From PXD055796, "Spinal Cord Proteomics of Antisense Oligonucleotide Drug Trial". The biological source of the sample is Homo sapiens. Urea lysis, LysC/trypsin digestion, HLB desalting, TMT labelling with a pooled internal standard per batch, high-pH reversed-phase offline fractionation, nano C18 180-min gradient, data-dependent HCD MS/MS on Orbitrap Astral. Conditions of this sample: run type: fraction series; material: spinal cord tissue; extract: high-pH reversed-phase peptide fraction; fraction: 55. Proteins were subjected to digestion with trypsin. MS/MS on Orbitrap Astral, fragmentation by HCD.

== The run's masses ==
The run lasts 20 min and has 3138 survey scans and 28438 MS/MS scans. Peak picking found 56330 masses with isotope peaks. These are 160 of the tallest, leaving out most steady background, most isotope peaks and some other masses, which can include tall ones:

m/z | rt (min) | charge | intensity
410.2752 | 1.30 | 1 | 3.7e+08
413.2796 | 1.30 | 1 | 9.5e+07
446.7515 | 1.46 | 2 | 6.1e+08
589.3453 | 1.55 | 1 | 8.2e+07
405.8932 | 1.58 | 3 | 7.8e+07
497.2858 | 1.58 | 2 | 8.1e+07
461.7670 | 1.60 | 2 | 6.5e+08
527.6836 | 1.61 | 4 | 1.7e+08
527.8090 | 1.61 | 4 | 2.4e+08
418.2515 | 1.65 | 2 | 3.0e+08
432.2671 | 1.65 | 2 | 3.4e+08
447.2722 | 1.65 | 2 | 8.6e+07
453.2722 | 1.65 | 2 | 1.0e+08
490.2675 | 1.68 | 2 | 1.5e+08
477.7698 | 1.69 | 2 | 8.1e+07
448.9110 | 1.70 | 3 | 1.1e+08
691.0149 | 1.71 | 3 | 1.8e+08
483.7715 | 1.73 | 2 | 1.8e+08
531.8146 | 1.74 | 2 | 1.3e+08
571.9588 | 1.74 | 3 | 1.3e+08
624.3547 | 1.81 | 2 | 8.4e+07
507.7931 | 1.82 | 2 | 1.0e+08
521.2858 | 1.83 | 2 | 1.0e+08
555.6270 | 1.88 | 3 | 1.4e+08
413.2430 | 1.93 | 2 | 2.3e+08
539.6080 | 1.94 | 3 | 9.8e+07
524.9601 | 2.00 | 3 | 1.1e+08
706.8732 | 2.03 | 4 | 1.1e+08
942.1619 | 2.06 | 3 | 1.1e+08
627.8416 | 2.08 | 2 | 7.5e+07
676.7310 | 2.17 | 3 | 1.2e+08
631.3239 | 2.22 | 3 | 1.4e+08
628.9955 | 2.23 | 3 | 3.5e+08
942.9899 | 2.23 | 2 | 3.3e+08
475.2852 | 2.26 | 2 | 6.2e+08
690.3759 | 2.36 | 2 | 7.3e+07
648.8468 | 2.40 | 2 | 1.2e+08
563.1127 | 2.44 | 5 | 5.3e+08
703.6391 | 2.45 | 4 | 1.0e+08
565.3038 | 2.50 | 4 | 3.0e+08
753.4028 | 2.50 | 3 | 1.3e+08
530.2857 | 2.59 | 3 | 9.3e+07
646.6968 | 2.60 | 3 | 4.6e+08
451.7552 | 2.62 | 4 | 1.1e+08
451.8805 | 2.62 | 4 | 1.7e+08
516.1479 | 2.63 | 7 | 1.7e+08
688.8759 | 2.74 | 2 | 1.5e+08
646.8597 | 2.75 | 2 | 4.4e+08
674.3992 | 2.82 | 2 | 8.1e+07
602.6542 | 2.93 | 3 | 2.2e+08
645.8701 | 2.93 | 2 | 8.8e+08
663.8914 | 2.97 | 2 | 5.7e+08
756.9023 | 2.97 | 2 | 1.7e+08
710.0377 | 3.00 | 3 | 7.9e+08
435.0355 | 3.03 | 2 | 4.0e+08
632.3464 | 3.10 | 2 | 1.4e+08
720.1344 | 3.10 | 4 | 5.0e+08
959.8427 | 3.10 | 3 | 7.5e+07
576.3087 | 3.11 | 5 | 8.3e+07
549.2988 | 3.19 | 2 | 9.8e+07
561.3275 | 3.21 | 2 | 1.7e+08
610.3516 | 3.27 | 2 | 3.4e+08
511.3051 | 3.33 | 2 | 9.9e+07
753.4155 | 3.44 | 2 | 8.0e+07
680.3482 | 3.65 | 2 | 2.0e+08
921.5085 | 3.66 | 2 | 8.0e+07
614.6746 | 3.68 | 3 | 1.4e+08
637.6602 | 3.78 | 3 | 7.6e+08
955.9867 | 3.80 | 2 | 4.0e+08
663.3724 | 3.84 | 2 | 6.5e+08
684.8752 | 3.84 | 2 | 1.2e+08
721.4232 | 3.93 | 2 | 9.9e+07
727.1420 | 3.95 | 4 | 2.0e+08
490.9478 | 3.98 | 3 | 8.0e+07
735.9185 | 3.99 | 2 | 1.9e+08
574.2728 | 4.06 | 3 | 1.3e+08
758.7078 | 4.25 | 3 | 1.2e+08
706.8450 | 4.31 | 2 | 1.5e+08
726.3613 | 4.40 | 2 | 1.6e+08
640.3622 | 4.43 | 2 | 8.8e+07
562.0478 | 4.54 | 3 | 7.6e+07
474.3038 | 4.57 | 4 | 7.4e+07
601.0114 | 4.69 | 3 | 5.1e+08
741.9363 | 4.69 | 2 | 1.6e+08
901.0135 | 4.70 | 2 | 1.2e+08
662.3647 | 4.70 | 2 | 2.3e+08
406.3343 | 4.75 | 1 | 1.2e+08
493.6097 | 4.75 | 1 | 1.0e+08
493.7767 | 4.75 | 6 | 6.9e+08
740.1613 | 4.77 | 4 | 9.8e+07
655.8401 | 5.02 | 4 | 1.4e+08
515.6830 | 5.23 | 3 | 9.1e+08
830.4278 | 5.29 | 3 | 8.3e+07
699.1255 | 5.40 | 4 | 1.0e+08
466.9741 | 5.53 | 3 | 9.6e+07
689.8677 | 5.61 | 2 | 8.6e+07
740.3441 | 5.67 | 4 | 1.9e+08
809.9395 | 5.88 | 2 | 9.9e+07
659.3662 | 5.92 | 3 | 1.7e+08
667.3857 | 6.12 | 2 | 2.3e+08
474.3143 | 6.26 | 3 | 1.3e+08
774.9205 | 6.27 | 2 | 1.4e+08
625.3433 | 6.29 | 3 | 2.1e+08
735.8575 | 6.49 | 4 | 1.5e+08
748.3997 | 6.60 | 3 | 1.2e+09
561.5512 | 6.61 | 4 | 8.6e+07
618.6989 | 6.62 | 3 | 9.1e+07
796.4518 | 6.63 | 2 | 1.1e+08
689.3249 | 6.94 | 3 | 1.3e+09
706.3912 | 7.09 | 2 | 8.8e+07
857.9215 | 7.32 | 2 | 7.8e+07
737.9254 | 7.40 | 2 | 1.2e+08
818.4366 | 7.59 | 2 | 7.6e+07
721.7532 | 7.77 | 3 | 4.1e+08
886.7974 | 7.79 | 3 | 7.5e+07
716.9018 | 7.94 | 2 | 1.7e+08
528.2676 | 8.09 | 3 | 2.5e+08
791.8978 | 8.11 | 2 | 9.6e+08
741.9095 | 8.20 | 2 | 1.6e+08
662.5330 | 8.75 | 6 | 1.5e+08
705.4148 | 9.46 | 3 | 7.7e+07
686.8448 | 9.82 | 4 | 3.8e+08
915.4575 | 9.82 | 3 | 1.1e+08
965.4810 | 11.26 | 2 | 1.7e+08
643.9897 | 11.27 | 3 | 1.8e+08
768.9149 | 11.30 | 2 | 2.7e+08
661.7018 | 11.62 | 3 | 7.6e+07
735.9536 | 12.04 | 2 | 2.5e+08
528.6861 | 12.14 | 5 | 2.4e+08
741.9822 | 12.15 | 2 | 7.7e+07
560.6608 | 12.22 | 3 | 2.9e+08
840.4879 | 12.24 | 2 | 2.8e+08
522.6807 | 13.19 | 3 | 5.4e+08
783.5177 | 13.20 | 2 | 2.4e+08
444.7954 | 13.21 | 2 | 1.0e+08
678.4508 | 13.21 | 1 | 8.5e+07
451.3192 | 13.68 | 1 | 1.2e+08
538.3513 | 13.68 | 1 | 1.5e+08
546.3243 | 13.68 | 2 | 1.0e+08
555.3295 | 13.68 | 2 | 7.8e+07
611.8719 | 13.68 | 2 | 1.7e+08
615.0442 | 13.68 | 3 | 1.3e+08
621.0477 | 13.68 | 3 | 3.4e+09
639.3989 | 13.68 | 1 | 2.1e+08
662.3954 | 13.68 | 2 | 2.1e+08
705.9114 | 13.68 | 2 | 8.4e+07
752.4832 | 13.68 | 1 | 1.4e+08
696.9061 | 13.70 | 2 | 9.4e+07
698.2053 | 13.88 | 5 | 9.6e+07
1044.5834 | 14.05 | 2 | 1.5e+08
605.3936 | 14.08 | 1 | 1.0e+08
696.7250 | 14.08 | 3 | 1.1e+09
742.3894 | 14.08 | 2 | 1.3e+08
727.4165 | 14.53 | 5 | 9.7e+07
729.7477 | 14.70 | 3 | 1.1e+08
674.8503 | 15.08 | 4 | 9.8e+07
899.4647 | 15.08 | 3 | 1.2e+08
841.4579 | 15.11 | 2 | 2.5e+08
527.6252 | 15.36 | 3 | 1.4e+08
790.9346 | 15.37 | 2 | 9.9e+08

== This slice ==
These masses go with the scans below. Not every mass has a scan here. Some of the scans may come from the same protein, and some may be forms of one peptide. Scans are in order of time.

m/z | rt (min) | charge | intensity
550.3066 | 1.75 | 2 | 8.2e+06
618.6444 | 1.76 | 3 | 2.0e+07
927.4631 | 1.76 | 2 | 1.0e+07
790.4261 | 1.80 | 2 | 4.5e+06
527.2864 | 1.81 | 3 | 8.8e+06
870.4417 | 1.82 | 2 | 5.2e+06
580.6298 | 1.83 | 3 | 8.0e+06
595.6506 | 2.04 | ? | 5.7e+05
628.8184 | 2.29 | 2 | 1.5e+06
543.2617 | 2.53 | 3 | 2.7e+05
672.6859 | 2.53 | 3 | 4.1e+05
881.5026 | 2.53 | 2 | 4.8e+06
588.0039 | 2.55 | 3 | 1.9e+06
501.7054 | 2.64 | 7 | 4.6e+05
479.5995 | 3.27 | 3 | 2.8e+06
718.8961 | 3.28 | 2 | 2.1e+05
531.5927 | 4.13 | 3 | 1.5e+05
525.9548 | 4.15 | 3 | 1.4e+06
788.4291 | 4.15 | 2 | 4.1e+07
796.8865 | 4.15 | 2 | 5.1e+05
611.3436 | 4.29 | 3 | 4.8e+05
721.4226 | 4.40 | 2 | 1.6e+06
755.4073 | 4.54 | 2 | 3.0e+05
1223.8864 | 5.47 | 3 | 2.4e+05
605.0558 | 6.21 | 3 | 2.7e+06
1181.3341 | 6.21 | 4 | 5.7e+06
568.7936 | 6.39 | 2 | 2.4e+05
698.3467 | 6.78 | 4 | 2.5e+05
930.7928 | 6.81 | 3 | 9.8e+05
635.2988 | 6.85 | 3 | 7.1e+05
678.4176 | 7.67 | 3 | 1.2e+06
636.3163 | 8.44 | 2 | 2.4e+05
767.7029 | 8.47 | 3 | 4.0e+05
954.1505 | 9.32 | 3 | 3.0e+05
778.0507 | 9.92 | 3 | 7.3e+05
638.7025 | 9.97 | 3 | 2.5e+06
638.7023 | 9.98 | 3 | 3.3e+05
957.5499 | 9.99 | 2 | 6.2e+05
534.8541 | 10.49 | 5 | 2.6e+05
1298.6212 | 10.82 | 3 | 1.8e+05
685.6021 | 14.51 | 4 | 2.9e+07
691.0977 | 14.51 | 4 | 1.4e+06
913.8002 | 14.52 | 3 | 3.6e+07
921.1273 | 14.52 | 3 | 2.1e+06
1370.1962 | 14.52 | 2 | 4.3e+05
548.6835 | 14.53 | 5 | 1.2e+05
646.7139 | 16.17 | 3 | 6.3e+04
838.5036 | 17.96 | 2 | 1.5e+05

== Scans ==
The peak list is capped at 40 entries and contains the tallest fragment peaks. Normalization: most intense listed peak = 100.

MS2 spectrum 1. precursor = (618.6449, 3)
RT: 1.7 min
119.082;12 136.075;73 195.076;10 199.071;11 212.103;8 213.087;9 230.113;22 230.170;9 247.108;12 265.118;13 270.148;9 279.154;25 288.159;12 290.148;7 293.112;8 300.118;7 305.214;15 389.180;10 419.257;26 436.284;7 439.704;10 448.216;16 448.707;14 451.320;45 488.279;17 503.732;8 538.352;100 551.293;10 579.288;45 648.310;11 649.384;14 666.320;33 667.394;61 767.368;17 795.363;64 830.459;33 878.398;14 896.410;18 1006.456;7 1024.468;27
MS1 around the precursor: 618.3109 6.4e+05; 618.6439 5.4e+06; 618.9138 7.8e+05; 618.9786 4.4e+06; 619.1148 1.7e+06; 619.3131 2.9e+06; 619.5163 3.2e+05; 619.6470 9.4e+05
Peak identities:
451.320  y1 +K(+304.21)
538.352  y2 +S
667.394  y3 +E
830.459  y4 +Y
419.257  b1 +(+304.21)-N
579.288  b2 +C(+57.02)
666.320  b3 +S
795.363  b4 +E
896.410  b5 +T
1024.468  b6 +Q
649.384  y3-H2O
648.310  b3-H2O
878.398  b5-H2O
1006.456  b6-H2O
551.293  a2
767.368  a4
212.103  int TQ-H2O
230.113  int TQ
265.118  int YE-CO
293.112  int YE
136.075  immonium Y
305.214  tag ion
Candidate: (+304.21)-NC(+57.02)SETQYESK(+304.21) (high, 99%)
Protein: 14-3-3 protein gamma (YWHAG, P61981)

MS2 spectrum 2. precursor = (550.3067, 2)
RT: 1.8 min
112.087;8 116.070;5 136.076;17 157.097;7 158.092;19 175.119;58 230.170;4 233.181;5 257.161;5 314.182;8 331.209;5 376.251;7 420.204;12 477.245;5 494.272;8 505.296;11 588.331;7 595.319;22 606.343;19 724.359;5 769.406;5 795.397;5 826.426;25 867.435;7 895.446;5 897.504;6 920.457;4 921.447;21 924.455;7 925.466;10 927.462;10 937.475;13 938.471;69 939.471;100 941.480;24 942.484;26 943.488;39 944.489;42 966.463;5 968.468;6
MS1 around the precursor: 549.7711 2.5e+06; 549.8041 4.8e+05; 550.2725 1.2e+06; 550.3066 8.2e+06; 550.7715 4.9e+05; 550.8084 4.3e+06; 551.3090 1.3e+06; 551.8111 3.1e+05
Peak identities:
175.119  y1 +R
331.209  y3 +GV
494.272  y4 +Y
595.319  y5 +T
724.359  y6 +E
376.251  b1 +(+304.21)-A
505.296  b2 +E
606.343  b3 +T
769.406  b4 +Y
826.426  b5 +G
158.092  y1-NH3
257.161  y2-NH3
314.182  y3-NH3
477.245  y4-NH3
588.331  b3-H2O
112.087  immonium R-NH3
136.076  immonium Y
Candidate: (+304.21)-AETYGVR (high, 99%)
Protein: Transgelin-3 (TAGLN3, Q9UI15)

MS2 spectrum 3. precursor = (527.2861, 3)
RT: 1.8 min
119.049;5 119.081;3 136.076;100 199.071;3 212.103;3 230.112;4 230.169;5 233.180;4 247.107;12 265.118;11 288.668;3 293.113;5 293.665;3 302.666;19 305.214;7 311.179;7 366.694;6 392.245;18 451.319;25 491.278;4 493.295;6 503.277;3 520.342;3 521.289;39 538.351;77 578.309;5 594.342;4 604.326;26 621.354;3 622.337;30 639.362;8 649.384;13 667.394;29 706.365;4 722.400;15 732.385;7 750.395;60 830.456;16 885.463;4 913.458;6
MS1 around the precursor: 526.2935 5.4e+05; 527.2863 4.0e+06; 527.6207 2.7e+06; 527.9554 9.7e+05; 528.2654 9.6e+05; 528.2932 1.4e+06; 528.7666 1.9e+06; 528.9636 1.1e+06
Compared with scan 1, the neutral mass is about 274.08 Da lighter. Shared peaks include scan 1's y1, y2, y3 and y4. Shifted by that mass: that scan's b3 to 392.245 (b1 here), b4 to 521.289 (b2 here), b5 to 622.337 (b3 here), b6 to 750.395 (b4 here).
Peak identities:
451.319  y1 +K(+304.21)
538.351  y2 +S
667.394  y3 +E
830.456  y4 +Y
392.245  b1 +(+304.21)-S
521.289  b2 +E
622.337  b3 +T
750.395  b4 +Q
913.458  b5 +Y
520.342  y2-H2O
649.384  y3-H2O
503.277  b2-H2O
604.326  b3-H2O
732.385  b4-H2O
493.295  a2
594.342  a3
722.400  a4
885.463  a5
212.103  int TQ-H2O
230.112  int TQ
265.118  int YE-CO
293.113  int YE
136.076  immonium Y
305.214  tag ion
Candidate: (+304.21)-SETQYESK(+304.21) (high, 99%)
Protein: 14-3-3 protein gamma (YWHAG, P61981)

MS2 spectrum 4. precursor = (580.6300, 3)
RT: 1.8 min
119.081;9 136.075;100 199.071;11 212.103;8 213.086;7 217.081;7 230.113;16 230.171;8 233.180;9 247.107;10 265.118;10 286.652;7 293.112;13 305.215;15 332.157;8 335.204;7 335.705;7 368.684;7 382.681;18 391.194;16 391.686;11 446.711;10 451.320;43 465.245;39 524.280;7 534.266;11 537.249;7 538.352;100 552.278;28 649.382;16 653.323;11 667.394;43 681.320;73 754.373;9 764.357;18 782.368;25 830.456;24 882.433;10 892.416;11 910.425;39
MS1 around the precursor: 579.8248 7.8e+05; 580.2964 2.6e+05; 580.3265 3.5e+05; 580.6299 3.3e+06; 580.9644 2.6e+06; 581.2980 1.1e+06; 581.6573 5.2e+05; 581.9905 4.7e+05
Relative to scan 1, this peptide measures about 114.04 Da lighter. The peaks in common include that scan's y1, y2, y3 and y4. Moved by the same mass: scan 1's b2 to 465.245 (b1 here), b3 to 552.278 (b2 here), b4 to 681.320 (b3 here), b5 to 782.368 (b4 here), b6 to 910.425 (b5 here).
Peak identities:
451.320  y1 +K(+304.21)
538.352  y2 +S
667.394  y3 +E
830.456  y4 +Y
465.245  b1 +(+304.21)-C(+57.02)
552.278  b2 +S
681.320  b3 +E
782.368  b4 +T
910.425  b5 +Q
649.382  y3-H2O
534.266  b2-H2O
764.357  b4-H2O
892.416  b5-H2O
524.280  a2
653.323  a3
754.373  a4
882.433  a5
199.071  int SE-H2O
212.103  int TQ-H2O
217.081  int SE
230.113  int TQ
265.118  int YE-CO
293.112  int YE
136.075  immonium Y
305.215  tag ion
Candidate: (+304.21)-C(+57.02)SETQYESK(+304.21) (high, 99%)
Protein: 14-3-3 protein gamma (YWHAG, P61981)

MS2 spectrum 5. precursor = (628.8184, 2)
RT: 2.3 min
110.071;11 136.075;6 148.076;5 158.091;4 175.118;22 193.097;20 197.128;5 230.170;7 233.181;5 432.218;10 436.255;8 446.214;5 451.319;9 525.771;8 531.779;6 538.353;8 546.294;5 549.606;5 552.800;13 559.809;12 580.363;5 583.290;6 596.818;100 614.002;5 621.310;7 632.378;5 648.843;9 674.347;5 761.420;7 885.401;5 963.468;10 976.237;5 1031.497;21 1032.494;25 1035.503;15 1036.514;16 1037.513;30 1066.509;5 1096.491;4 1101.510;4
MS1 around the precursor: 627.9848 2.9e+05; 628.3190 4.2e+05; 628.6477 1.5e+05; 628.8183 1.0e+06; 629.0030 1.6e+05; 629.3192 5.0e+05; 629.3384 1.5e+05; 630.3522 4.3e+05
Peak identities:
175.118  y1 +R
432.218  y3 +QE
674.347  y5 +LE
436.255  b1 +(+304.21)-M
583.290  b2 +M(+15.99)
158.091  y1-NH3
632.378  b3-CH4SO
761.420  b4-CH4SO
596.818  precursor-CH4SO²⁺
Candidate: (+304.21)-MM(+15.99)LEQER (fairly high, 85%)
Protein: Kinesin-1 heavy chain (KIF5B, P33176)

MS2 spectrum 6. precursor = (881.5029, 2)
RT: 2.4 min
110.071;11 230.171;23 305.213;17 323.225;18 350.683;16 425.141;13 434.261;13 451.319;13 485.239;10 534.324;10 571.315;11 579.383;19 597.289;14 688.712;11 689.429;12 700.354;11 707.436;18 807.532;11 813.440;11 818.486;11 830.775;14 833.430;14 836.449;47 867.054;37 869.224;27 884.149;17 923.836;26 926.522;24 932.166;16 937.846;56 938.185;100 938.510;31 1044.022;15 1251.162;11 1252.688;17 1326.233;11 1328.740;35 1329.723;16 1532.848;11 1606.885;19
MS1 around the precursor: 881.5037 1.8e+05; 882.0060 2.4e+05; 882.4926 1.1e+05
Peak identities:
451.319  y1 +K(+304.21)
579.383  y2 +Q
707.436  y3 +Q
1328.740  y8
434.261  b1 +(+304.21)-E
571.315  b2 +H
700.354  b3 +E
813.440  b4 +L
926.522  b5 +L
689.429  y3-H2O
110.071  immonium H
305.213  tag ion
Candidate: (+304.21)-EHELLEQQK(+304.21) (high, 99%)
Protein: Splicing factor 3B subunit 2 (SF3B2, Q13435)

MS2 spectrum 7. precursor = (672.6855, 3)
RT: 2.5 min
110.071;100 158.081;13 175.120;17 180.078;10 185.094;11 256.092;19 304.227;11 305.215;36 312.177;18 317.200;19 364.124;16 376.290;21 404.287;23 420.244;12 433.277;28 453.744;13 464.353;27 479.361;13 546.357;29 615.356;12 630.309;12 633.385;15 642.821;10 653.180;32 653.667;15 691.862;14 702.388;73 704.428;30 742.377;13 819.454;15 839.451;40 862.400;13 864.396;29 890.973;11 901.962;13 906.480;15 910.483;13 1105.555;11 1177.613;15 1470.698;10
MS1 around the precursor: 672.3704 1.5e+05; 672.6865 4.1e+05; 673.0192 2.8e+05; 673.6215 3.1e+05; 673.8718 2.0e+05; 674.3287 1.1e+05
Peak identities:
175.120  y1 +R
615.356  y5
702.388  y6 +S
839.451  y7 +H
910.483  y8 +A
1470.698  y14
433.277  b1 +(+304.21)-Q
546.357  b2 +L
633.385  b3 +S
704.428  b4 +A
819.454  b5 +D
906.480  b6 +S
1177.613  b9 +AEA
110.071  immonium H
305.215  tag ion
Candidate: (+304.21)-QLSADSAEAHSLNVNR (high, 99%)
Protein: Serine/threonine-protein kinase SIK3 (SIK3, Q9Y2K2)

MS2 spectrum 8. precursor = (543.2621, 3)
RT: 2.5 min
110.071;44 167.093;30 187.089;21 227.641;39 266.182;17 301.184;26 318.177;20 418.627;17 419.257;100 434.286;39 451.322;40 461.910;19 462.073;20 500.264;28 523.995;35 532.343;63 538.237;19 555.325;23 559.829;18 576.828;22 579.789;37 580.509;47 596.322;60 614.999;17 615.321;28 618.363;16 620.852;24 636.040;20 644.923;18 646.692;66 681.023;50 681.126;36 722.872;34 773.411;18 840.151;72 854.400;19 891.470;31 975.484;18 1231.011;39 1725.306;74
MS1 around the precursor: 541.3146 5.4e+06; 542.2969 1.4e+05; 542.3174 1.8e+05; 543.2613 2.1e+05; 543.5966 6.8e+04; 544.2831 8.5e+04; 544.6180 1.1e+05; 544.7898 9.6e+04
Peak identities:
419.257  b1 +(+304.21)-N
532.343  b2 +L
500.264  y4-H2O
555.325  y5-CH4SO
Candidate: (+304.21)-NLC(+57.02)SDDTPM(+15.99)VR (low, 60%)
Protein: Serine/threonine-protein phosphatase 2A 65 kDa regulatory subunit A alpha isoform (PPP2R1A, P30153), if the peptide is right

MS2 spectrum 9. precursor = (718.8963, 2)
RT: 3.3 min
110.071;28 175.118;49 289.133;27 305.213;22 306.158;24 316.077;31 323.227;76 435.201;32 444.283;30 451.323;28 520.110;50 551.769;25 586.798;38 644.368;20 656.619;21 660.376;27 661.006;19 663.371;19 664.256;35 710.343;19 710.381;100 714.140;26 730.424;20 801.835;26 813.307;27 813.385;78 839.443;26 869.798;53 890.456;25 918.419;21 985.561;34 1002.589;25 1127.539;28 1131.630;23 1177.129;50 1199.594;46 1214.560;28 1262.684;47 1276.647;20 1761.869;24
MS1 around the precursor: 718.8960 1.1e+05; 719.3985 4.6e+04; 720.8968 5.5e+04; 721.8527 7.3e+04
Peak identities:
175.118  y1 +R
306.158  y2 +M
435.201  y3 +E
444.283  b5²⁺
1002.589  b6 +D
1131.630  b7 +E
1262.684  b8 +M
289.133  y2-NH3
644.368  b3-NH3
985.561  b6-NH3
710.381  precursor-NH3²⁺
305.213  tag ion
Candidate: (+304.21)-RAEILDEMR (high, 98%)
Protein: 2'-5'-oligoadenylate synthase 3 (OAS3, Q9Y6K5)

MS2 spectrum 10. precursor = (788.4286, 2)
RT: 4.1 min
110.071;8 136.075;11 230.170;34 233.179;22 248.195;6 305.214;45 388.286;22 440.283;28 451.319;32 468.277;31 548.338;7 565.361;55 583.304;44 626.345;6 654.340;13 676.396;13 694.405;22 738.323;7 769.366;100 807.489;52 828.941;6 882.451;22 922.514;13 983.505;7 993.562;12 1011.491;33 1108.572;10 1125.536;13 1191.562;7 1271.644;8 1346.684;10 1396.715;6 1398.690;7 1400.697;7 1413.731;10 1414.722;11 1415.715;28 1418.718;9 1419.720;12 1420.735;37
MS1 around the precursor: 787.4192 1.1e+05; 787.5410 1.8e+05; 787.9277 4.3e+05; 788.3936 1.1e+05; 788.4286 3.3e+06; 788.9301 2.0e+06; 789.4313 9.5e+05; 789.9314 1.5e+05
Peak identities:
451.319  y1 +K(+304.21)
565.361  y2 +N
694.405  y3 +E
807.489  y4 +L
922.514  y5 +D
1108.572  y7 +DA
468.277  b1 +(+304.21)-Y
583.304  b2 +D
654.340  b3 +A
769.366  b4 +D
882.451  b5 +L
1011.491  b6 +E
1125.536  b7 +N
548.338  y2-NH3
676.396  y3-H2O
440.283  a1
626.345  a3
983.505  a6
136.075  immonium Y
305.214  tag ion
Candidate: (+304.21)-YDADLENK(+304.21) (high, 99%)
Protein: Transgelin-3 (TAGLN3, Q9UI15)

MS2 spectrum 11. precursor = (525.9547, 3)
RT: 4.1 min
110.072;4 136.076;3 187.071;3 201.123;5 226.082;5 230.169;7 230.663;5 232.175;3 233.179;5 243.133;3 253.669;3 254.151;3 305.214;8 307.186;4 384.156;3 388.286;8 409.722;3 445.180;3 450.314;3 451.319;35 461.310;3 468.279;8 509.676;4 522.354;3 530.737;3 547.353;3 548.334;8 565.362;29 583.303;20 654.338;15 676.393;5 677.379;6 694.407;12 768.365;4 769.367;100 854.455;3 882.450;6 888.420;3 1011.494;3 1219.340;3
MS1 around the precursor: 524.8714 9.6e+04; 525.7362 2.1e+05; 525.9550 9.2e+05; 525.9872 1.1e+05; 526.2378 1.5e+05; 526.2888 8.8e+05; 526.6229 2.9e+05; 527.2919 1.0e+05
Same neutral mass as scan 10, in a different charge state and at about the same time. Recurring here: scan 10's b2, b3, b4, b5, b6, y1, y2 and y3.
Peak identities:
451.319  y1 +K(+304.21)
565.362  y2 +N
694.407  y3 +E
468.279  b1 +(+304.21)-Y
583.303  b2 +D
654.338  b3 +A
769.367  b4 +D
882.450  b5 +L
1011.494  b6 +E
547.353  y2-H2O
548.334  y2-NH3
676.393  y3-H2O
677.379  y3-NH3
854.455  a5
187.071  int DA
243.133  int LE
136.076  immonium Y
305.214  tag ion
Candidate: (+304.21)-YDADLENK(+304.21) (high, 99%)
Protein: Transgelin-3 (TAGLN3, Q9UI15)

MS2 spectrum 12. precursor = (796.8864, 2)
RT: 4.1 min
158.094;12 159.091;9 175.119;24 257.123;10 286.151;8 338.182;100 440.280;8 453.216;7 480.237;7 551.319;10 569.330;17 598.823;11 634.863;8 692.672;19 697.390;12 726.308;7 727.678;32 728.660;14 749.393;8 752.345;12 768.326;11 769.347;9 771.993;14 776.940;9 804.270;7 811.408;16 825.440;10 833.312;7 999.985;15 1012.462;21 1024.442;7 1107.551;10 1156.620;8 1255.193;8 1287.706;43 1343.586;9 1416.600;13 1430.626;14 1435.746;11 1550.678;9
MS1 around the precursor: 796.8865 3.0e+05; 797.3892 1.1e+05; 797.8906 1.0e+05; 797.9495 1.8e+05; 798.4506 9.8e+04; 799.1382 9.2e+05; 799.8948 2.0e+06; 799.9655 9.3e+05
Peak identities:
175.119  y1 +R
338.182  y2 +Y
453.216  y3 +D
768.326  y5 +WE
1024.442  y7 +QQ
569.330  b2 +(+304.21)-YT
697.390  b3 +Q
825.440  b4 +Q
158.094  y1-NH3
551.319  b2-H2O
440.280  a1
159.091  immonium W
Candidate: (+304.21)-YTQQWEDYR (high, 99%)
Protein: Cullin-1 (CUL1, Q13616)

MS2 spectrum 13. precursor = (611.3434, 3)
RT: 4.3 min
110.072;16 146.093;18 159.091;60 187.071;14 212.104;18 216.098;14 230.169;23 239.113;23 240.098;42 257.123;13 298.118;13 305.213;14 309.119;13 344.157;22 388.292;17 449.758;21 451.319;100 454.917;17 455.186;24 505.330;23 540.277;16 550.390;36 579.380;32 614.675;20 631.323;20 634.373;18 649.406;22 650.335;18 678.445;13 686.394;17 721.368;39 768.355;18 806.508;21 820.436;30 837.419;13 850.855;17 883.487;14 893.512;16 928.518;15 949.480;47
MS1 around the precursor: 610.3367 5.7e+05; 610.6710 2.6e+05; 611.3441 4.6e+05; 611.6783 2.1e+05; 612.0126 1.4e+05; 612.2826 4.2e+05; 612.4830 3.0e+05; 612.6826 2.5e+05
Peak identities:
451.319  y1 +K(+304.21)
550.390  y2 +V
678.445  y3 +Q
806.508  y4 +Q
216.098  b2 +QS
344.157  b3 +Q
455.186  b4-NH3
768.355  b7-NH3
305.213  tag ion
Candidate: QSQQLEALQQQVK(+304.21) (high, 99%)
Protein: Ankycorbin (RAI14, Q9P0K7)

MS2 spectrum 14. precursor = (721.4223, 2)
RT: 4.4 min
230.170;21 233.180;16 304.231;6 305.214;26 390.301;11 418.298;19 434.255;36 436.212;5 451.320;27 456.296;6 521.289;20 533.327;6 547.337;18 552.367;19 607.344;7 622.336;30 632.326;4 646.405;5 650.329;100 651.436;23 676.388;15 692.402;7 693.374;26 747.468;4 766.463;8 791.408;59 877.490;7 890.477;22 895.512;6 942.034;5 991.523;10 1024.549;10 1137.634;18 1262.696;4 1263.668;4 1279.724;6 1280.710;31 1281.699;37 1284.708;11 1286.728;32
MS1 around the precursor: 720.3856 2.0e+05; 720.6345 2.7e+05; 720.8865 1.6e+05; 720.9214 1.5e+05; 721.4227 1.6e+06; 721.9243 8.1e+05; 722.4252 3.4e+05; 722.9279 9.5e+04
Peak identities:
451.320  y1 +K(+304.21)
552.367  y2 +T
651.436  y3 +V
766.463  y4 +D
895.512  y5 +E
1024.549  y6 +E
418.298  b1 +(+304.21)-L
547.337  b2 +E
676.388  b3 +E
791.408  b4 +D
890.477  b5 +V
991.523  b6 +T
877.490  y5-H2O
390.301  a1
305.214  tag ion
Candidate: (+304.21)-LEEDVTK(+304.21) (high, 99%)
Protein: N-acyl-phosphatidylethanolamine-hydrolyzing phospholipase D (NAPEPLD, Q6IQ20)

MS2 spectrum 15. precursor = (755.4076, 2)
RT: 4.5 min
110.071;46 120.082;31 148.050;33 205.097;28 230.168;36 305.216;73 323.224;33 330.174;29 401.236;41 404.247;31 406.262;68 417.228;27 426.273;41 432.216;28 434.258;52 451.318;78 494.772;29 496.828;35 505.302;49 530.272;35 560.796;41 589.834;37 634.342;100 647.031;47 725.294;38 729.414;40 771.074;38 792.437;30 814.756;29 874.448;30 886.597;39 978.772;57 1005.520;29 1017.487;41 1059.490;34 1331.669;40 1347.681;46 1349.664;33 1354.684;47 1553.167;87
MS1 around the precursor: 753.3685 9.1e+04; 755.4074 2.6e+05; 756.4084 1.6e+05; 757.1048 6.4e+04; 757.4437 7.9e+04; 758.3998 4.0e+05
Peak identities:
451.318  y1 +K(+304.21)
729.414  y3 +YD
1005.520  y5 +EF
434.258  b1 +(+304.21)-E
505.302  b2 +A
634.342  b3 +E
1059.490  b6 +FYD
530.272  y6-NH3²⁺
406.262  a1
120.082  immonium F
305.216  tag ion
Candidate: (+304.21)-EAEFYDK(+304.21) (fairly high, 95%)
Protein: Zinc finger FYVE domain-containing protein 21 (ZFYVE21, Q9BQ24)

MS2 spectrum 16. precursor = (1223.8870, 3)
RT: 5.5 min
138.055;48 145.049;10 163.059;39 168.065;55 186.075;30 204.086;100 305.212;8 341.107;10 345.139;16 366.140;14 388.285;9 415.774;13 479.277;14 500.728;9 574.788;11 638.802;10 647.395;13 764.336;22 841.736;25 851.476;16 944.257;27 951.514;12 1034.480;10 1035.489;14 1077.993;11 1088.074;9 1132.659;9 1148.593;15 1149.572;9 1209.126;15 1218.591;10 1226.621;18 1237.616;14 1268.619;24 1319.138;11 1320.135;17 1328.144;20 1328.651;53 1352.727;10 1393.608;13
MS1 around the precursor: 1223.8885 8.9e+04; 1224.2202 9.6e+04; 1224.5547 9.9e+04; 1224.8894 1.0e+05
Peak identities:
479.277  b2 +(+304.21)-SS
1035.489  b7
1148.593  b8 +L
138.055  HexNAc fragment
168.065  HexNAc-2H2O
186.075  HexNAc-H2O
204.086  HexNAc
366.140  HexHexNAc
1226.621  Y0²⁺
1328.144  Y1²⁺
345.139  int DTQ
305.212  tag ion
1328.651  Y1²⁺ 13C
Candidate: (+304.21)-SSPDTQDLYC(+57.02)LN(+1216.42)ESSK(+304.21) via the M+1 peak (fairly high, 90%)
Protein: BDNF/NT-3 growth factors receptor (NTRK2, Q16620)

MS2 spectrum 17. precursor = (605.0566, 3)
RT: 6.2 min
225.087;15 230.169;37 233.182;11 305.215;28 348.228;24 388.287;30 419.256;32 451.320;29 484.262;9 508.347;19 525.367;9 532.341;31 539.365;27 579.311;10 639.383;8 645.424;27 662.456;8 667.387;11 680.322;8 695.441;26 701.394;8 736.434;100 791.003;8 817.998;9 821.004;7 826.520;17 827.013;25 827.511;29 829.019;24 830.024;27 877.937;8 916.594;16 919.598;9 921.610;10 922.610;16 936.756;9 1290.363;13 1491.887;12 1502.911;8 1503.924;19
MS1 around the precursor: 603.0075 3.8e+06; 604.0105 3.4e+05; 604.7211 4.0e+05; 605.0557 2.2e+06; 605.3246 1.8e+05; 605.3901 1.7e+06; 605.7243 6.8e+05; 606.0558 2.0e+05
Peak identities:
451.320  y1 +K(+304.21)
508.347  y2 +G
639.383  y3 +M
736.434  y4 +P
419.256  b1 +(+304.21)-N
532.341  b2 +L
645.424  b3 +L
539.365  b4²⁺ +K(+304.21)
305.215  tag ion
Candidate: (+304.21)-NLLK(+304.21)PMGK(+304.21) (high, 99%)
Protein: Synaptic vesicle membrane protein VAT-1 homolog (VAT1, Q99536)

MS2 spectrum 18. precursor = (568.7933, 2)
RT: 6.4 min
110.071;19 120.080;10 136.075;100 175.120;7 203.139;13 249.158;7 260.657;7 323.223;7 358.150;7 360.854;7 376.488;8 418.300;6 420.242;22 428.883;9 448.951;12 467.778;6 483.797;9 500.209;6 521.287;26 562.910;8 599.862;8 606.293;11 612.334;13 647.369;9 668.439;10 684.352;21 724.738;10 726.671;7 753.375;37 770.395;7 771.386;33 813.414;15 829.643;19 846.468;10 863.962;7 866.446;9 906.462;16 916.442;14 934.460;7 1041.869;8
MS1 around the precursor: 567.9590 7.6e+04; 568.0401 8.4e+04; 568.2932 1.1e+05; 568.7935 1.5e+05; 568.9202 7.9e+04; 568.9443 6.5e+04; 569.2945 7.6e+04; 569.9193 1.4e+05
Peak identities:
203.139  y2 +LA
420.242  b1 +(+304.21)-D
521.287  b2 +T
684.352  b3 +Y
771.386  b4 +S
753.375  b4-H2O
916.442  b5-H2O
136.075  immonium Y
Candidate: (+304.21)-DTYSYLA (high, 98%)
Protein: Cullin-1 (CUL1, Q13616)

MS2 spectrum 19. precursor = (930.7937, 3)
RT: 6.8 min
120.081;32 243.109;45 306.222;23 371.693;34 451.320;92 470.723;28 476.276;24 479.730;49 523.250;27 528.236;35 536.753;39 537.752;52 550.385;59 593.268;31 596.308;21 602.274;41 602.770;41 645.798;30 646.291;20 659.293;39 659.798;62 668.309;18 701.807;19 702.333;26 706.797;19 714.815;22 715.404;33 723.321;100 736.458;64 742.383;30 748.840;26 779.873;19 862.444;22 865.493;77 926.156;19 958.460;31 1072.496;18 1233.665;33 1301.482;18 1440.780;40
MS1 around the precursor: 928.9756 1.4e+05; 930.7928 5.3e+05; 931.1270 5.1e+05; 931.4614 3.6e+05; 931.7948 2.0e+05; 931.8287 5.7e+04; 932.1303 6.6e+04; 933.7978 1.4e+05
Peak identities:
451.320  y1 +K(+304.21)
550.385  y2 +V
736.458  y4 +GE
865.493  y5 +E
476.276  b2 +(+304.21)-GN
742.383  b4 +HE
371.693  b4²⁺
958.460  b6 +TD
479.730  b6²⁺
1072.496  b7 +N
536.753  b7²⁺
602.274  b8²⁺ +M
659.293  b9²⁺ +N
723.321  b10²⁺ +Q
779.873  b11²⁺ +I
596.308  b3-NH3
470.723  b6-H2O²⁺
528.236  b7-NH3²⁺
593.268  b8-H2O²⁺
714.815  b10-NH3²⁺
243.109  int NQ
120.081  immonium F
602.770  b8²⁺ 13C
659.798  b9²⁺ 13C
Candidate: (+304.21)-GNHETDNMNQIYGFEGEVK(+304.21) (high, 99%)
Protein: Serine/threonine-protein phosphatase 5 (PPP5C, P53041)

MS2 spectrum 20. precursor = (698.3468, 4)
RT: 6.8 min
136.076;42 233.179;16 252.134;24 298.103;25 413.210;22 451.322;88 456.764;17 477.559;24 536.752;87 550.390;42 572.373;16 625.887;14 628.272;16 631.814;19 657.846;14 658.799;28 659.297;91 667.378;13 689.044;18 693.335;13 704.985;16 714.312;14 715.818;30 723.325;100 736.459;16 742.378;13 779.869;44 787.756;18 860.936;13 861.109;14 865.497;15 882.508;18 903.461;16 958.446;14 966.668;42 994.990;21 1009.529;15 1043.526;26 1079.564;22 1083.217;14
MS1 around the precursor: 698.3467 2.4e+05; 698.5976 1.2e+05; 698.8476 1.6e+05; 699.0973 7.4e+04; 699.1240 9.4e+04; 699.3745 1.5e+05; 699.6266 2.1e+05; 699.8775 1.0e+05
Same neutral mass as scan 19, at another charge and at about the same time. Shared peaks include scan 19's b7²⁺, b9²⁺, b10²⁺, b11²⁺, y1, y2, y4 and y5.
Peak identities:
451.322  y1 +K(+304.21)
550.390  y2 +V
736.459  y4 +GE
865.497  y5 +E
742.378  b4
958.446  b6 +TD
536.752  b7²⁺ +N
659.297  b9²⁺ +MN
723.325  b10²⁺ +Q
779.869  b11²⁺ +I
413.210  b5-H2O²⁺
714.312  b10-H2O²⁺
136.076  immonium Y
Candidate: (+304.21)-GNHETDNMNQIYGFEGEVK(+304.21) (high, 99%)
Protein: Serine/threonine-protein phosphatase 5 (PPP5C, P53041)

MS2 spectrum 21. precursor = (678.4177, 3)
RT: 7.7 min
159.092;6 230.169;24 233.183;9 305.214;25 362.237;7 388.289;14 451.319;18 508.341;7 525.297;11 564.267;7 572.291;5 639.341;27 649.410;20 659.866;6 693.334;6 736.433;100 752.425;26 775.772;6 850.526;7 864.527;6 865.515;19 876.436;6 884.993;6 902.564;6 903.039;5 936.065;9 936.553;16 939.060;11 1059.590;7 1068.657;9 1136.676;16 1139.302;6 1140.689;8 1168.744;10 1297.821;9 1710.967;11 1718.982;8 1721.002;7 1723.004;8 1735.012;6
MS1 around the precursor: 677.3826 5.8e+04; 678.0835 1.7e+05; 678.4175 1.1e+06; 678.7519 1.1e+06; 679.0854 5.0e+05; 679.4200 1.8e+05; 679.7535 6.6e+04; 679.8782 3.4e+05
Against scan 17, the neutral mass is about 220.08 Da heavier. Shared peaks include scan 17's y1, y2 and y4. Moved by the same mass, divided by the ion's charge: that scan's b1 to 639.341 (b3 here), b2 to 752.425 (b4 here), b3 to 865.515 (b5 here), b4²⁺ to 649.410 (b6²⁺ here).
Peak identities:
451.319  y1 +K(+304.21)
508.341  y2 +G
736.433  y4 +PM
1168.744  y5 +K(+304.21)
362.237  b1 +(+304.21)-G
525.297  b2 +Y
639.341  b3 +N
752.425  b4 +L
865.515  b5 +L
1297.821  b6 +K(+304.21)
649.410  b6²⁺
305.214  tag ion
Candidate: (+304.21)-GYNLLK(+304.21)PMGK(+304.21) (high, 99%)
Protein: Synaptic vesicle membrane protein VAT-1 homolog (VAT1, Q99536)

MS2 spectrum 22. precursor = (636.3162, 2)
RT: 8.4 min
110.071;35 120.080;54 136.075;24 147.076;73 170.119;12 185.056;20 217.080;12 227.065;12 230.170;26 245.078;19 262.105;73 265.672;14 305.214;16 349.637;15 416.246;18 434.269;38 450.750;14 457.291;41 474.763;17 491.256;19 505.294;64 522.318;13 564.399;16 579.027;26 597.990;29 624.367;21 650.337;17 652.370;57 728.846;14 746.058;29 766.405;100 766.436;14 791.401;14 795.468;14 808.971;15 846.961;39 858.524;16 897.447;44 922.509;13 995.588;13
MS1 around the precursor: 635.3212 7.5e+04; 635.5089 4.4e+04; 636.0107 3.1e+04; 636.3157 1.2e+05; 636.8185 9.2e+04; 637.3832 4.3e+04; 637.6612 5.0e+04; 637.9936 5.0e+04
Peak identities:
147.076  y1 +Q
262.105  y2 +D
505.294  b2 +(+304.21)-EA
652.370  b3 +F
766.405  b4 +N
897.447  b5 +M
245.078  y2-NH3
624.367  a3
120.080  immonium F
305.214  tag ion
Candidate: (+304.21)-EAFNMIDQ (high, 99%)
Protein: Myosin regulatory light polypeptide 9 (MYL9, P24844) (or a close relative)

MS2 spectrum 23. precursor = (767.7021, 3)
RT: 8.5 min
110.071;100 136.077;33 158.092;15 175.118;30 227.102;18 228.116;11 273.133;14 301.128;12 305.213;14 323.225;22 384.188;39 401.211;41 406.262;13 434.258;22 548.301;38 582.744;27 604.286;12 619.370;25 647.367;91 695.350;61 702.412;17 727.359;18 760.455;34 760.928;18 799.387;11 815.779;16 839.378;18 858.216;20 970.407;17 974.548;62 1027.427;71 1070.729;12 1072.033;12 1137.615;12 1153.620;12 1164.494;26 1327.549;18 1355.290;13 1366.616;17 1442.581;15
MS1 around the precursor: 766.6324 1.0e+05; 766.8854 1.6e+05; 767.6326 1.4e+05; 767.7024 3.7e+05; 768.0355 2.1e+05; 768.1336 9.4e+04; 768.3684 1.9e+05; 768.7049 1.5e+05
Peak identities:
175.118  y1 +R
401.211  y3 +PE
695.350  y5 +FF
970.407  y7 +C(+57.02)D
1027.427  y8 +G
1164.494  y9 +H
582.744  y9²⁺
1327.549  y10 +Y
1442.581  y11 +D
434.258  b1 +(+304.21)-E
548.301  b3 +GG
647.367  b4 +V
760.455  b5 +I
974.548  b7 +VD
1137.615  b8 +Y
158.092  y1-NH3
384.188  y3-NH3
406.262  a1
619.370  a4
227.102  int PE
273.133  int YH-CO
301.128  int YH
110.071  immonium H
136.077  immonium Y
305.213  tag ion
Candidate: (+304.21)-EGGVIVDYHGC(+57.02)DFFPER (high, 99%)
Protein: Adenylate kinase isoenzyme 6 (AK6, Q9Y3D8)

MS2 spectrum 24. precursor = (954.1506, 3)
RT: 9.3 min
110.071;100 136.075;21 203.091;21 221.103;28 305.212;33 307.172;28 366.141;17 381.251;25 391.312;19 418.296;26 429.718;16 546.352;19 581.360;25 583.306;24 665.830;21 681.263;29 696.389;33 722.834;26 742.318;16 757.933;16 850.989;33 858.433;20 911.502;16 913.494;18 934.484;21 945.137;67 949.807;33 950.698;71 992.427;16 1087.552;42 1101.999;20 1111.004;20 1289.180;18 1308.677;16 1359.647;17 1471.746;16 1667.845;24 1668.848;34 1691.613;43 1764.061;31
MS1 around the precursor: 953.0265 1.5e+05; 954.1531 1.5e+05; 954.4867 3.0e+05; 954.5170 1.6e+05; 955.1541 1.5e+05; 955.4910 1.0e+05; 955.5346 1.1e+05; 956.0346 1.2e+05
Peak identities:
1087.552  y9
1667.845  y15
418.296  b1 +(+304.21)-L
581.360  b2 +Y
696.389  b3 +D
110.071  immonium H
136.075  immonium Y
305.212  tag ion
1668.848  y15 13C
Candidate: (+304.21)-LYDMQHTPTPIGDETEPTIIER (low, 60%)
Protein: GATOR2 complex protein MIOS (MIOS, Q9NXC5), if the peptide is right

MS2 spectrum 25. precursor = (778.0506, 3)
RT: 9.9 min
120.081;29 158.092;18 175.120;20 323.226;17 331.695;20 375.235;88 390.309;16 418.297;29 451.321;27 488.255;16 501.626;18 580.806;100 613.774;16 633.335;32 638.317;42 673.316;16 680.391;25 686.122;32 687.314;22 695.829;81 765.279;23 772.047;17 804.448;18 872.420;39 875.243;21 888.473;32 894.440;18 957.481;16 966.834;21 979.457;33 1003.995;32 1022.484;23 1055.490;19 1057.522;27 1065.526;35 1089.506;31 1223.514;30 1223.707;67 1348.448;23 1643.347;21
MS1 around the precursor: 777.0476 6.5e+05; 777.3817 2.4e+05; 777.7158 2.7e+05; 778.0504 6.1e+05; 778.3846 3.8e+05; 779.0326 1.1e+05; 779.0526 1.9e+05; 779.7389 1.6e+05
Peak identities:
175.120  y1 +R
375.235  y3 +LS
580.806  y10²⁺
638.317  y11²⁺ +D
695.829  y12²⁺ +D
418.297  b1 +(+304.21)-I
680.391  b3 +FD
1057.522  b6 +FDD
979.457  b14²⁺
158.092  y1-NH3
872.420  y7-NH3
687.314  y12-NH3²⁺
390.309  a1
772.047  precursor-H2O³⁺
120.081  immonium F
Candidate: (+304.21)-IFDFDDDGTLNREDLSR (fairly high, 90%)
Protein: Calcium and integrin-binding protein 1 (CIB1, Q99828)

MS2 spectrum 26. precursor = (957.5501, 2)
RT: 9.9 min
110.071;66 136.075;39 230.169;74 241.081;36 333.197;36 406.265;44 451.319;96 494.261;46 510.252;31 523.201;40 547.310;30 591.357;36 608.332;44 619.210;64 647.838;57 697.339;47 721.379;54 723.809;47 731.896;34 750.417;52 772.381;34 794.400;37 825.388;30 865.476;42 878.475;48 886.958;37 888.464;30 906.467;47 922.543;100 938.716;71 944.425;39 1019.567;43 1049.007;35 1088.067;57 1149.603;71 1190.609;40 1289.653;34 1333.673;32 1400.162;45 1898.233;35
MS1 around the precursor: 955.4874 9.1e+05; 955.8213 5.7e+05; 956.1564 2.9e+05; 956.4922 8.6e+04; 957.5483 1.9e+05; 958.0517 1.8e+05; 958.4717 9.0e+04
Peak identities:
451.319  y1 +K(+304.21)
406.265  b1 +(+304.21)-T
906.467  b5
1019.567  b6 +L
888.464  b5-H2O
878.475  a5
Candidate: (+304.21)-TEEELLETTLK(+304.21) (fairly high, 90%)
Protein: Liver carboxylesterase 1 (CES1, P23141)

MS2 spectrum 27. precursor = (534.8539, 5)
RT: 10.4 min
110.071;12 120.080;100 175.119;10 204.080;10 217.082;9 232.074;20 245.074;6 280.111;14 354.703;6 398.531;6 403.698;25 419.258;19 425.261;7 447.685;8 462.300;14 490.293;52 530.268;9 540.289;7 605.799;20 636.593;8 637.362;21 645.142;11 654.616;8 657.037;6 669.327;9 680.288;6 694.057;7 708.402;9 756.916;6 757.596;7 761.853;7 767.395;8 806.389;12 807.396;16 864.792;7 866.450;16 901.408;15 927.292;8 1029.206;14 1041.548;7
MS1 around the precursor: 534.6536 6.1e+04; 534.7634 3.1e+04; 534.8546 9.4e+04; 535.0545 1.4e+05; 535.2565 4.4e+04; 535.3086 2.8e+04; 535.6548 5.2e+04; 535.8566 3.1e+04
Peak identities:
175.119  y1 +R
425.261  y3 +HL
540.289  y4 +D
669.327  y5 +E
806.389  y6 +H
403.698  y6²⁺
605.799  y10²⁺
901.408  y15²⁺
654.616  y16³⁺ +C(+57.02)
419.258  b1 +(+304.21)-N
490.293  b2 +A
637.362  b3 +F
708.402  b4 +A
761.853  y13-NH3²⁺
462.300  a2
204.080  int AC(+57.02)-CO
217.082  int DE-CO
232.074  int AC(+57.02)
245.074  int DE
110.071  immonium H
120.080  immonium F
807.396  y6 13C
Candidate: (+304.21)-NAFAC(+57.02)FDEEASGFIHEDHLR via the M+1 peak (high, 99%)
Protein: Myosin regulatory light polypeptide 9 (MYL9, P24844)

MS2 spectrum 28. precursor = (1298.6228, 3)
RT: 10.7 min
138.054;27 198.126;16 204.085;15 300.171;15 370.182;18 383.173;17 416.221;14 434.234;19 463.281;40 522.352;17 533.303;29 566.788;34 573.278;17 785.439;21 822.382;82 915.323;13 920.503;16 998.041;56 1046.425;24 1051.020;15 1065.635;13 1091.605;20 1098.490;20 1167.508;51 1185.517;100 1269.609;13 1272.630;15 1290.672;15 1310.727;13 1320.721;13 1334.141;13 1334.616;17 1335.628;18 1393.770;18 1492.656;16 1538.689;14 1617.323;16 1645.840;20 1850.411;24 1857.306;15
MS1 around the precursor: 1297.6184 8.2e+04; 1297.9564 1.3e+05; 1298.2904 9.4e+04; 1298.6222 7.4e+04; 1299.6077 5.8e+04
Peak identities: no assignments
Candidate: none found

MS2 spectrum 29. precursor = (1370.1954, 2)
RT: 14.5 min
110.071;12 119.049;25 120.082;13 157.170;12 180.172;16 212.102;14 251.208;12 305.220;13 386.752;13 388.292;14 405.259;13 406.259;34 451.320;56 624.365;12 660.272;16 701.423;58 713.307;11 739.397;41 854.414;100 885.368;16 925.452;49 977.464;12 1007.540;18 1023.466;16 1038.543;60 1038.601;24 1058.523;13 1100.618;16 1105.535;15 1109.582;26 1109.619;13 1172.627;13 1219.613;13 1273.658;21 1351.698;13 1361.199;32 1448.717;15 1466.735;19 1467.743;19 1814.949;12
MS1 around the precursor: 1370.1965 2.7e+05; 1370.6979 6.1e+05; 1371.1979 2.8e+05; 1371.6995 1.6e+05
Peak identities:
451.320  y1 +K(+304.21)
701.423  y3 +SY
1172.627  y7
1273.658  y8 +T
1814.949  y13
1058.523  y16²⁺ +DDA
406.259  b1 +(+304.21)-T
624.365  b3 +AF
739.397  b4 +D
854.414  b5 +D
925.452  b6 +A
1038.543  b7 +I
1109.582  b8 +A
1351.698  b10 +EL
1466.735  b11 +D
1448.717  b11-H2O
1361.199  precursor-H2O²⁺
120.082  immonium F
1467.743  b11 13C
Candidate: (+304.21)-TAFDDAIAELDTLNEDSYK(+304.21) (high, 99%)
Protein: 14-3-3 protein gamma (YWHAG, P61981)

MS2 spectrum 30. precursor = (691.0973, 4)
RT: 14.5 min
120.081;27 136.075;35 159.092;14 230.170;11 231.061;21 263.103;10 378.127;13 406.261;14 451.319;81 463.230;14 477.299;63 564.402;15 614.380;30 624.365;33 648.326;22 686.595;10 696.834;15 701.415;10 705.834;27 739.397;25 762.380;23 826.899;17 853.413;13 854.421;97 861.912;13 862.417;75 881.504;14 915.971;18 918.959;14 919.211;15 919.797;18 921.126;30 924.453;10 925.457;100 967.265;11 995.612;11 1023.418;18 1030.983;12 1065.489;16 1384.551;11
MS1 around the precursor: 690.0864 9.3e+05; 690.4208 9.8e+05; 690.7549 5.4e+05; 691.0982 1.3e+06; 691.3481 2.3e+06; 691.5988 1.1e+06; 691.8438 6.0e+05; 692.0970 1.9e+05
Against scan 29, this peptide measures about 21.98 Da heavier. Recurring here: that scan's b1, b3, b4, b5, b6, y1 and y3.
Peak identities:
451.319  y1 +K(+304.21)
614.380  y2 +Y
701.415  y3 +S
648.326  y8²⁺
705.834  y9²⁺ +D
762.380  y10²⁺ +L
826.899  y11²⁺ +E
862.417  y12²⁺ +A
918.959  y13²⁺ +I
406.261  b1 +(+304.21)-T
477.299  b2 +A
624.365  b3 +F
739.397  b4 +D
854.421  b5 +D
925.457  b6 +A
696.834  y9-H2O²⁺
853.413  y12-H2O²⁺
686.595  precursor-H2O⁴⁺
921.126  precursor³⁺
231.061  int DD
263.103  int FD
378.127  int FDD
120.081  immonium F
136.075  immonium Y
Candidate: (+304.21)-TAFDDAIAELDTLNEDSYK(+304.21) plus a sodium ion in place of a proton (+21.982 Da), site not determined (fairly high, 90%)
Protein: 14-3-3 protein gamma (YWHAG, P61981)

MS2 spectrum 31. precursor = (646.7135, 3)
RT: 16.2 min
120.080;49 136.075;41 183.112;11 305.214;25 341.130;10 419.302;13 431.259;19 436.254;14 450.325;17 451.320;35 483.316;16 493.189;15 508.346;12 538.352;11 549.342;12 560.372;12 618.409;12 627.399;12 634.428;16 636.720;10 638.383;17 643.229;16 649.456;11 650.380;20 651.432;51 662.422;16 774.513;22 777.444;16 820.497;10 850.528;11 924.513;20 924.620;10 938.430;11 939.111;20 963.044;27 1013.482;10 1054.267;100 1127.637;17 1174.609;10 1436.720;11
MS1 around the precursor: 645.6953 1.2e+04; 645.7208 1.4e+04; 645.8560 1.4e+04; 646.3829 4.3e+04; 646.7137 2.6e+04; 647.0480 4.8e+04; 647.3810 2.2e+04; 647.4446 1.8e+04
Peak identities:
451.320  y1 +K(+304.21)
538.352  y2 +S
651.432  y3 +L
436.254  b1 +(+304.21)-M
549.342  b2 +L
662.422  b3 +I
777.444  b4 +D
924.513  b5 +F
1174.609  b7 +SY
634.428  a3
120.080  immonium F
136.075  immonium Y
305.214  tag ion
Candidate: (+304.21)-MLIDFSYLLSK(+304.21) (high, 99%)
Protein: Histone acetyltransferase KAT7 (KAT7, O95251)

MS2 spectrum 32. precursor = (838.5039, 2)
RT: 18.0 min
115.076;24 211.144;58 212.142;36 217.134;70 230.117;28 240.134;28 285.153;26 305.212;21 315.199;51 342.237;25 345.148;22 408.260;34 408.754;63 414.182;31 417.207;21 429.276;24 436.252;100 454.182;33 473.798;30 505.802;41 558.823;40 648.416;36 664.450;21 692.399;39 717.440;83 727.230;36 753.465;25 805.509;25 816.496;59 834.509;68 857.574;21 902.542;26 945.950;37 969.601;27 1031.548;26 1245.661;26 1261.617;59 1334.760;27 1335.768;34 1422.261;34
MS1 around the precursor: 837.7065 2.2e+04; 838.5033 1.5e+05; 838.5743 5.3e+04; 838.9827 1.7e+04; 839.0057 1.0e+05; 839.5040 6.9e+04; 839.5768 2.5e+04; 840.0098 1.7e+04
Peak identities:
342.237  y3 +PIL
429.276  y4 +S
1334.760  b11
305.212  tag ion
1335.768  b11 13C
Candidate: (+304.21)-SALASVIMGLSPIL (very low, 35%)
Protein: Serine/threonine-protein phosphatase 2A 65 kDa regulatory subunit A alpha isoform (PPP2R1A, P30153), if the peptide is right

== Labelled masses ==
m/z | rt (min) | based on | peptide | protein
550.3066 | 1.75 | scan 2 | (+304.21)-AETYGVR | TAGLN3
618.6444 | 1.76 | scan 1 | (+304.21)-NC(+57.02)SETQYESK(+304.21) | YWHAG
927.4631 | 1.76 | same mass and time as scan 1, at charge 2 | (+304.21)-NC(+57.02)SETQYESK(+304.21) | YWHAG
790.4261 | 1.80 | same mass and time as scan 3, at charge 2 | (+304.21)-SETQYESK(+304.21) | YWHAG
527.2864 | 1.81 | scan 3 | (+304.21)-SETQYESK(+304.21) | YWHAG
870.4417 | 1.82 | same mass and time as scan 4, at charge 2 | (+304.21)-C(+57.02)SETQYESK(+304.21) | YWHAG
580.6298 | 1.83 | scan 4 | (+304.21)-C(+57.02)SETQYESK(+304.21) | YWHAG
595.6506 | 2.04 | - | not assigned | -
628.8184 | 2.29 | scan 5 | (+304.21)-MM(+15.99)LEQER | KIF5B
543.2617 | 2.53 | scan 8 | (+304.21)-NLC(+57.02)SDDTPM(+15.99)VR (uncertain) | PPP2R1A, if the peptide is right
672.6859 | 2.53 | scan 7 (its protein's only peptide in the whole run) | (+304.21)-QLSADSAEAHSLNVNR | SIK3 (rests on one peptide)
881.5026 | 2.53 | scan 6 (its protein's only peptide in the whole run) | (+304.21)-EHELLEQQK(+304.21) | SF3B2 (rests on one peptide)
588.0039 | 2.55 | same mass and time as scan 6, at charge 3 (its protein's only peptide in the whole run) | (+304.21)-EHELLEQQK(+304.21) | SF3B2 (rests on one peptide)
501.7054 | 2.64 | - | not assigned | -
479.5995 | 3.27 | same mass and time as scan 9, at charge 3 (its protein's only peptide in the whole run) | (+304.21)-RAEILDEMR | OAS3 (rests on one peptide)
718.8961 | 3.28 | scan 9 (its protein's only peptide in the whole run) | (+304.21)-RAEILDEMR | OAS3 (rests on one peptide)
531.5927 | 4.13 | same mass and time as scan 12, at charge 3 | (+304.21)-YTQQWEDYR | CUL1
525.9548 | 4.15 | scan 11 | (+304.21)-YDADLENK(+304.21) | TAGLN3
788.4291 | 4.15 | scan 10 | (+304.21)-YDADLENK(+304.21) | TAGLN3
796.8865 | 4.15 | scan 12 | (+304.21)-YTQQWEDYR | CUL1
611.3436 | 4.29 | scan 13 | QSQQLEALQQQVK(+304.21) | RAI14
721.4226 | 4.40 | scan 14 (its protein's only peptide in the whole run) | (+304.21)-LEEDVTK(+304.21) | NAPEPLD (rests on one peptide)
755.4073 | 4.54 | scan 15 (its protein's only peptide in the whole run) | (+304.21)-EAEFYDK(+304.21) | ZFYVE21 (rests on one peptide)
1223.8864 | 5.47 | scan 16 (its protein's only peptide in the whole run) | (+304.21)-SSPDTQDLYC(+57.02)LN(+1216.42)ESSK(+304.21) via the M+1 peak | NTRK2 (rests on one peptide)
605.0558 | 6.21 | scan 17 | (+304.21)-NLLK(+304.21)PMGK(+304.21) | VAT1
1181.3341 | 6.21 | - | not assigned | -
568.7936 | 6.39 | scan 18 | (+304.21)-DTYSYLA | CUL1
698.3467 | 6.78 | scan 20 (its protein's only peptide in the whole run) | (+304.21)-GNHETDNMNQIYGFEGEVK(+304.21) | PPP5C (rests on one peptide)
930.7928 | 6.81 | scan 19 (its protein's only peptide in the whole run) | (+304.21)-GNHETDNMNQIYGFEGEVK(+304.21) | PPP5C (rests on one peptide)
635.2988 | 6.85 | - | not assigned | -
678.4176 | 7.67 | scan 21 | (+304.21)-GYNLLK(+304.21)PMGK(+304.21) | VAT1
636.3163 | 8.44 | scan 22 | (+304.21)-EAFNMIDQ | MYL9 (or a close relative)
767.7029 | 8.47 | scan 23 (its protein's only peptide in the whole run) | (+304.21)-EGGVIVDYHGC(+57.02)DFFPER | AK6 (rests on one peptide)
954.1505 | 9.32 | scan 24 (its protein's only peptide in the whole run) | (+304.21)-LYDMQHTPTPIGDETEPTIIER (uncertain) | MIOS, if the peptide is right (rests on one peptide)
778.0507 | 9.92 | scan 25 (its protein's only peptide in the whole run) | (+304.21)-IFDFDDDGTLNREDLSR | CIB1 (rests on one peptide)
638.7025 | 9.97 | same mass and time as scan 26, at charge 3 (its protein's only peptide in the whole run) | (+304.21)-TEEELLETTLK(+304.21) | CES1 (rests on one peptide)
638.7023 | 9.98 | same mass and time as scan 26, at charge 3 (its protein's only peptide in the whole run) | (+304.21)-TEEELLETTLK(+304.21) | CES1 (rests on one peptide)
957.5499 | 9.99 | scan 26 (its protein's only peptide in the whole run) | (+304.21)-TEEELLETTLK(+304.21) | CES1 (rests on one peptide)
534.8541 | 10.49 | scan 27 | (+304.21)-NAFAC(+57.02)FDEEASGFIHEDHLR via the M+1 peak | MYL9
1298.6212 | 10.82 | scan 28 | not assigned | -
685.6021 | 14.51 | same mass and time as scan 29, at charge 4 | (+304.21)-TAFDDAIAELDTLNEDSYK(+304.21) | YWHAG
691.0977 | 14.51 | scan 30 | (+304.21)-TAFDDAIAELDTLNEDSYK(+304.21) with a sodium ion in place of a proton (+21.982 Da) (unlocalised) | YWHAG
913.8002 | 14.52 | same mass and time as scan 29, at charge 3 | (+304.21)-TAFDDAIAELDTLNEDSYK(+304.21) | YWHAG
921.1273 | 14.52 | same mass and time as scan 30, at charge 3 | (+304.21)-TAFDDAIAELDTLNEDSYK(+304.21), carrying a sodium ion in place of a proton (+21.982 Da) at an undetermined site | YWHAG
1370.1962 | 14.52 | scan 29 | (+304.21)-TAFDDAIAELDTLNEDSYK(+304.21) | YWHAG
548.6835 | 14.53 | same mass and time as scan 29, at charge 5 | (+304.21)-TAFDDAIAELDTLNEDSYK(+304.21) | YWHAG
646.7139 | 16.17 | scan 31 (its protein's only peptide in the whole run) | (+304.21)-MLIDFSYLLSK(+304.21) | KAT7 (rests on one peptide)
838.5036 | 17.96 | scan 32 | (+304.21)-SALASVIMGLSPIL (only a guess) | PPP2R1A, if the peptide is right

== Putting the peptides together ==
- Scans 1, 3, 4, 29 and 30: 4 peptides of 14-3-3 protein gamma (YWHAG, P61981). These scans cover residues 111-120 and 199-217 of its 247 residues.
- Scans 2, 10 and 11: 2 peptides of Transgelin-3 (TAGLN3, Q9UI15). These scans cover residues 22-29 and 100-106 of its 199 residues.
- Scans 12 and 18: 2 peptides of Cullin-1 (CUL1, Q13616). These scans cover residues 119-127 and 770-776 of its 776 residues.
- Scans 17 and 21: 2 peptides of Synaptic vesicle membrane protein VAT-1 homolog (VAT1, Q99536). These scans cover residues 272-281 of its 393 residues.
- Scans 22 and 27: 2 peptides of Myosin regulatory light polypeptide 9 (MYL9, P24844). These scans cover residues 36-43 and 105-124 of its 172 residues. 1 of the peptides could also come from a close relative.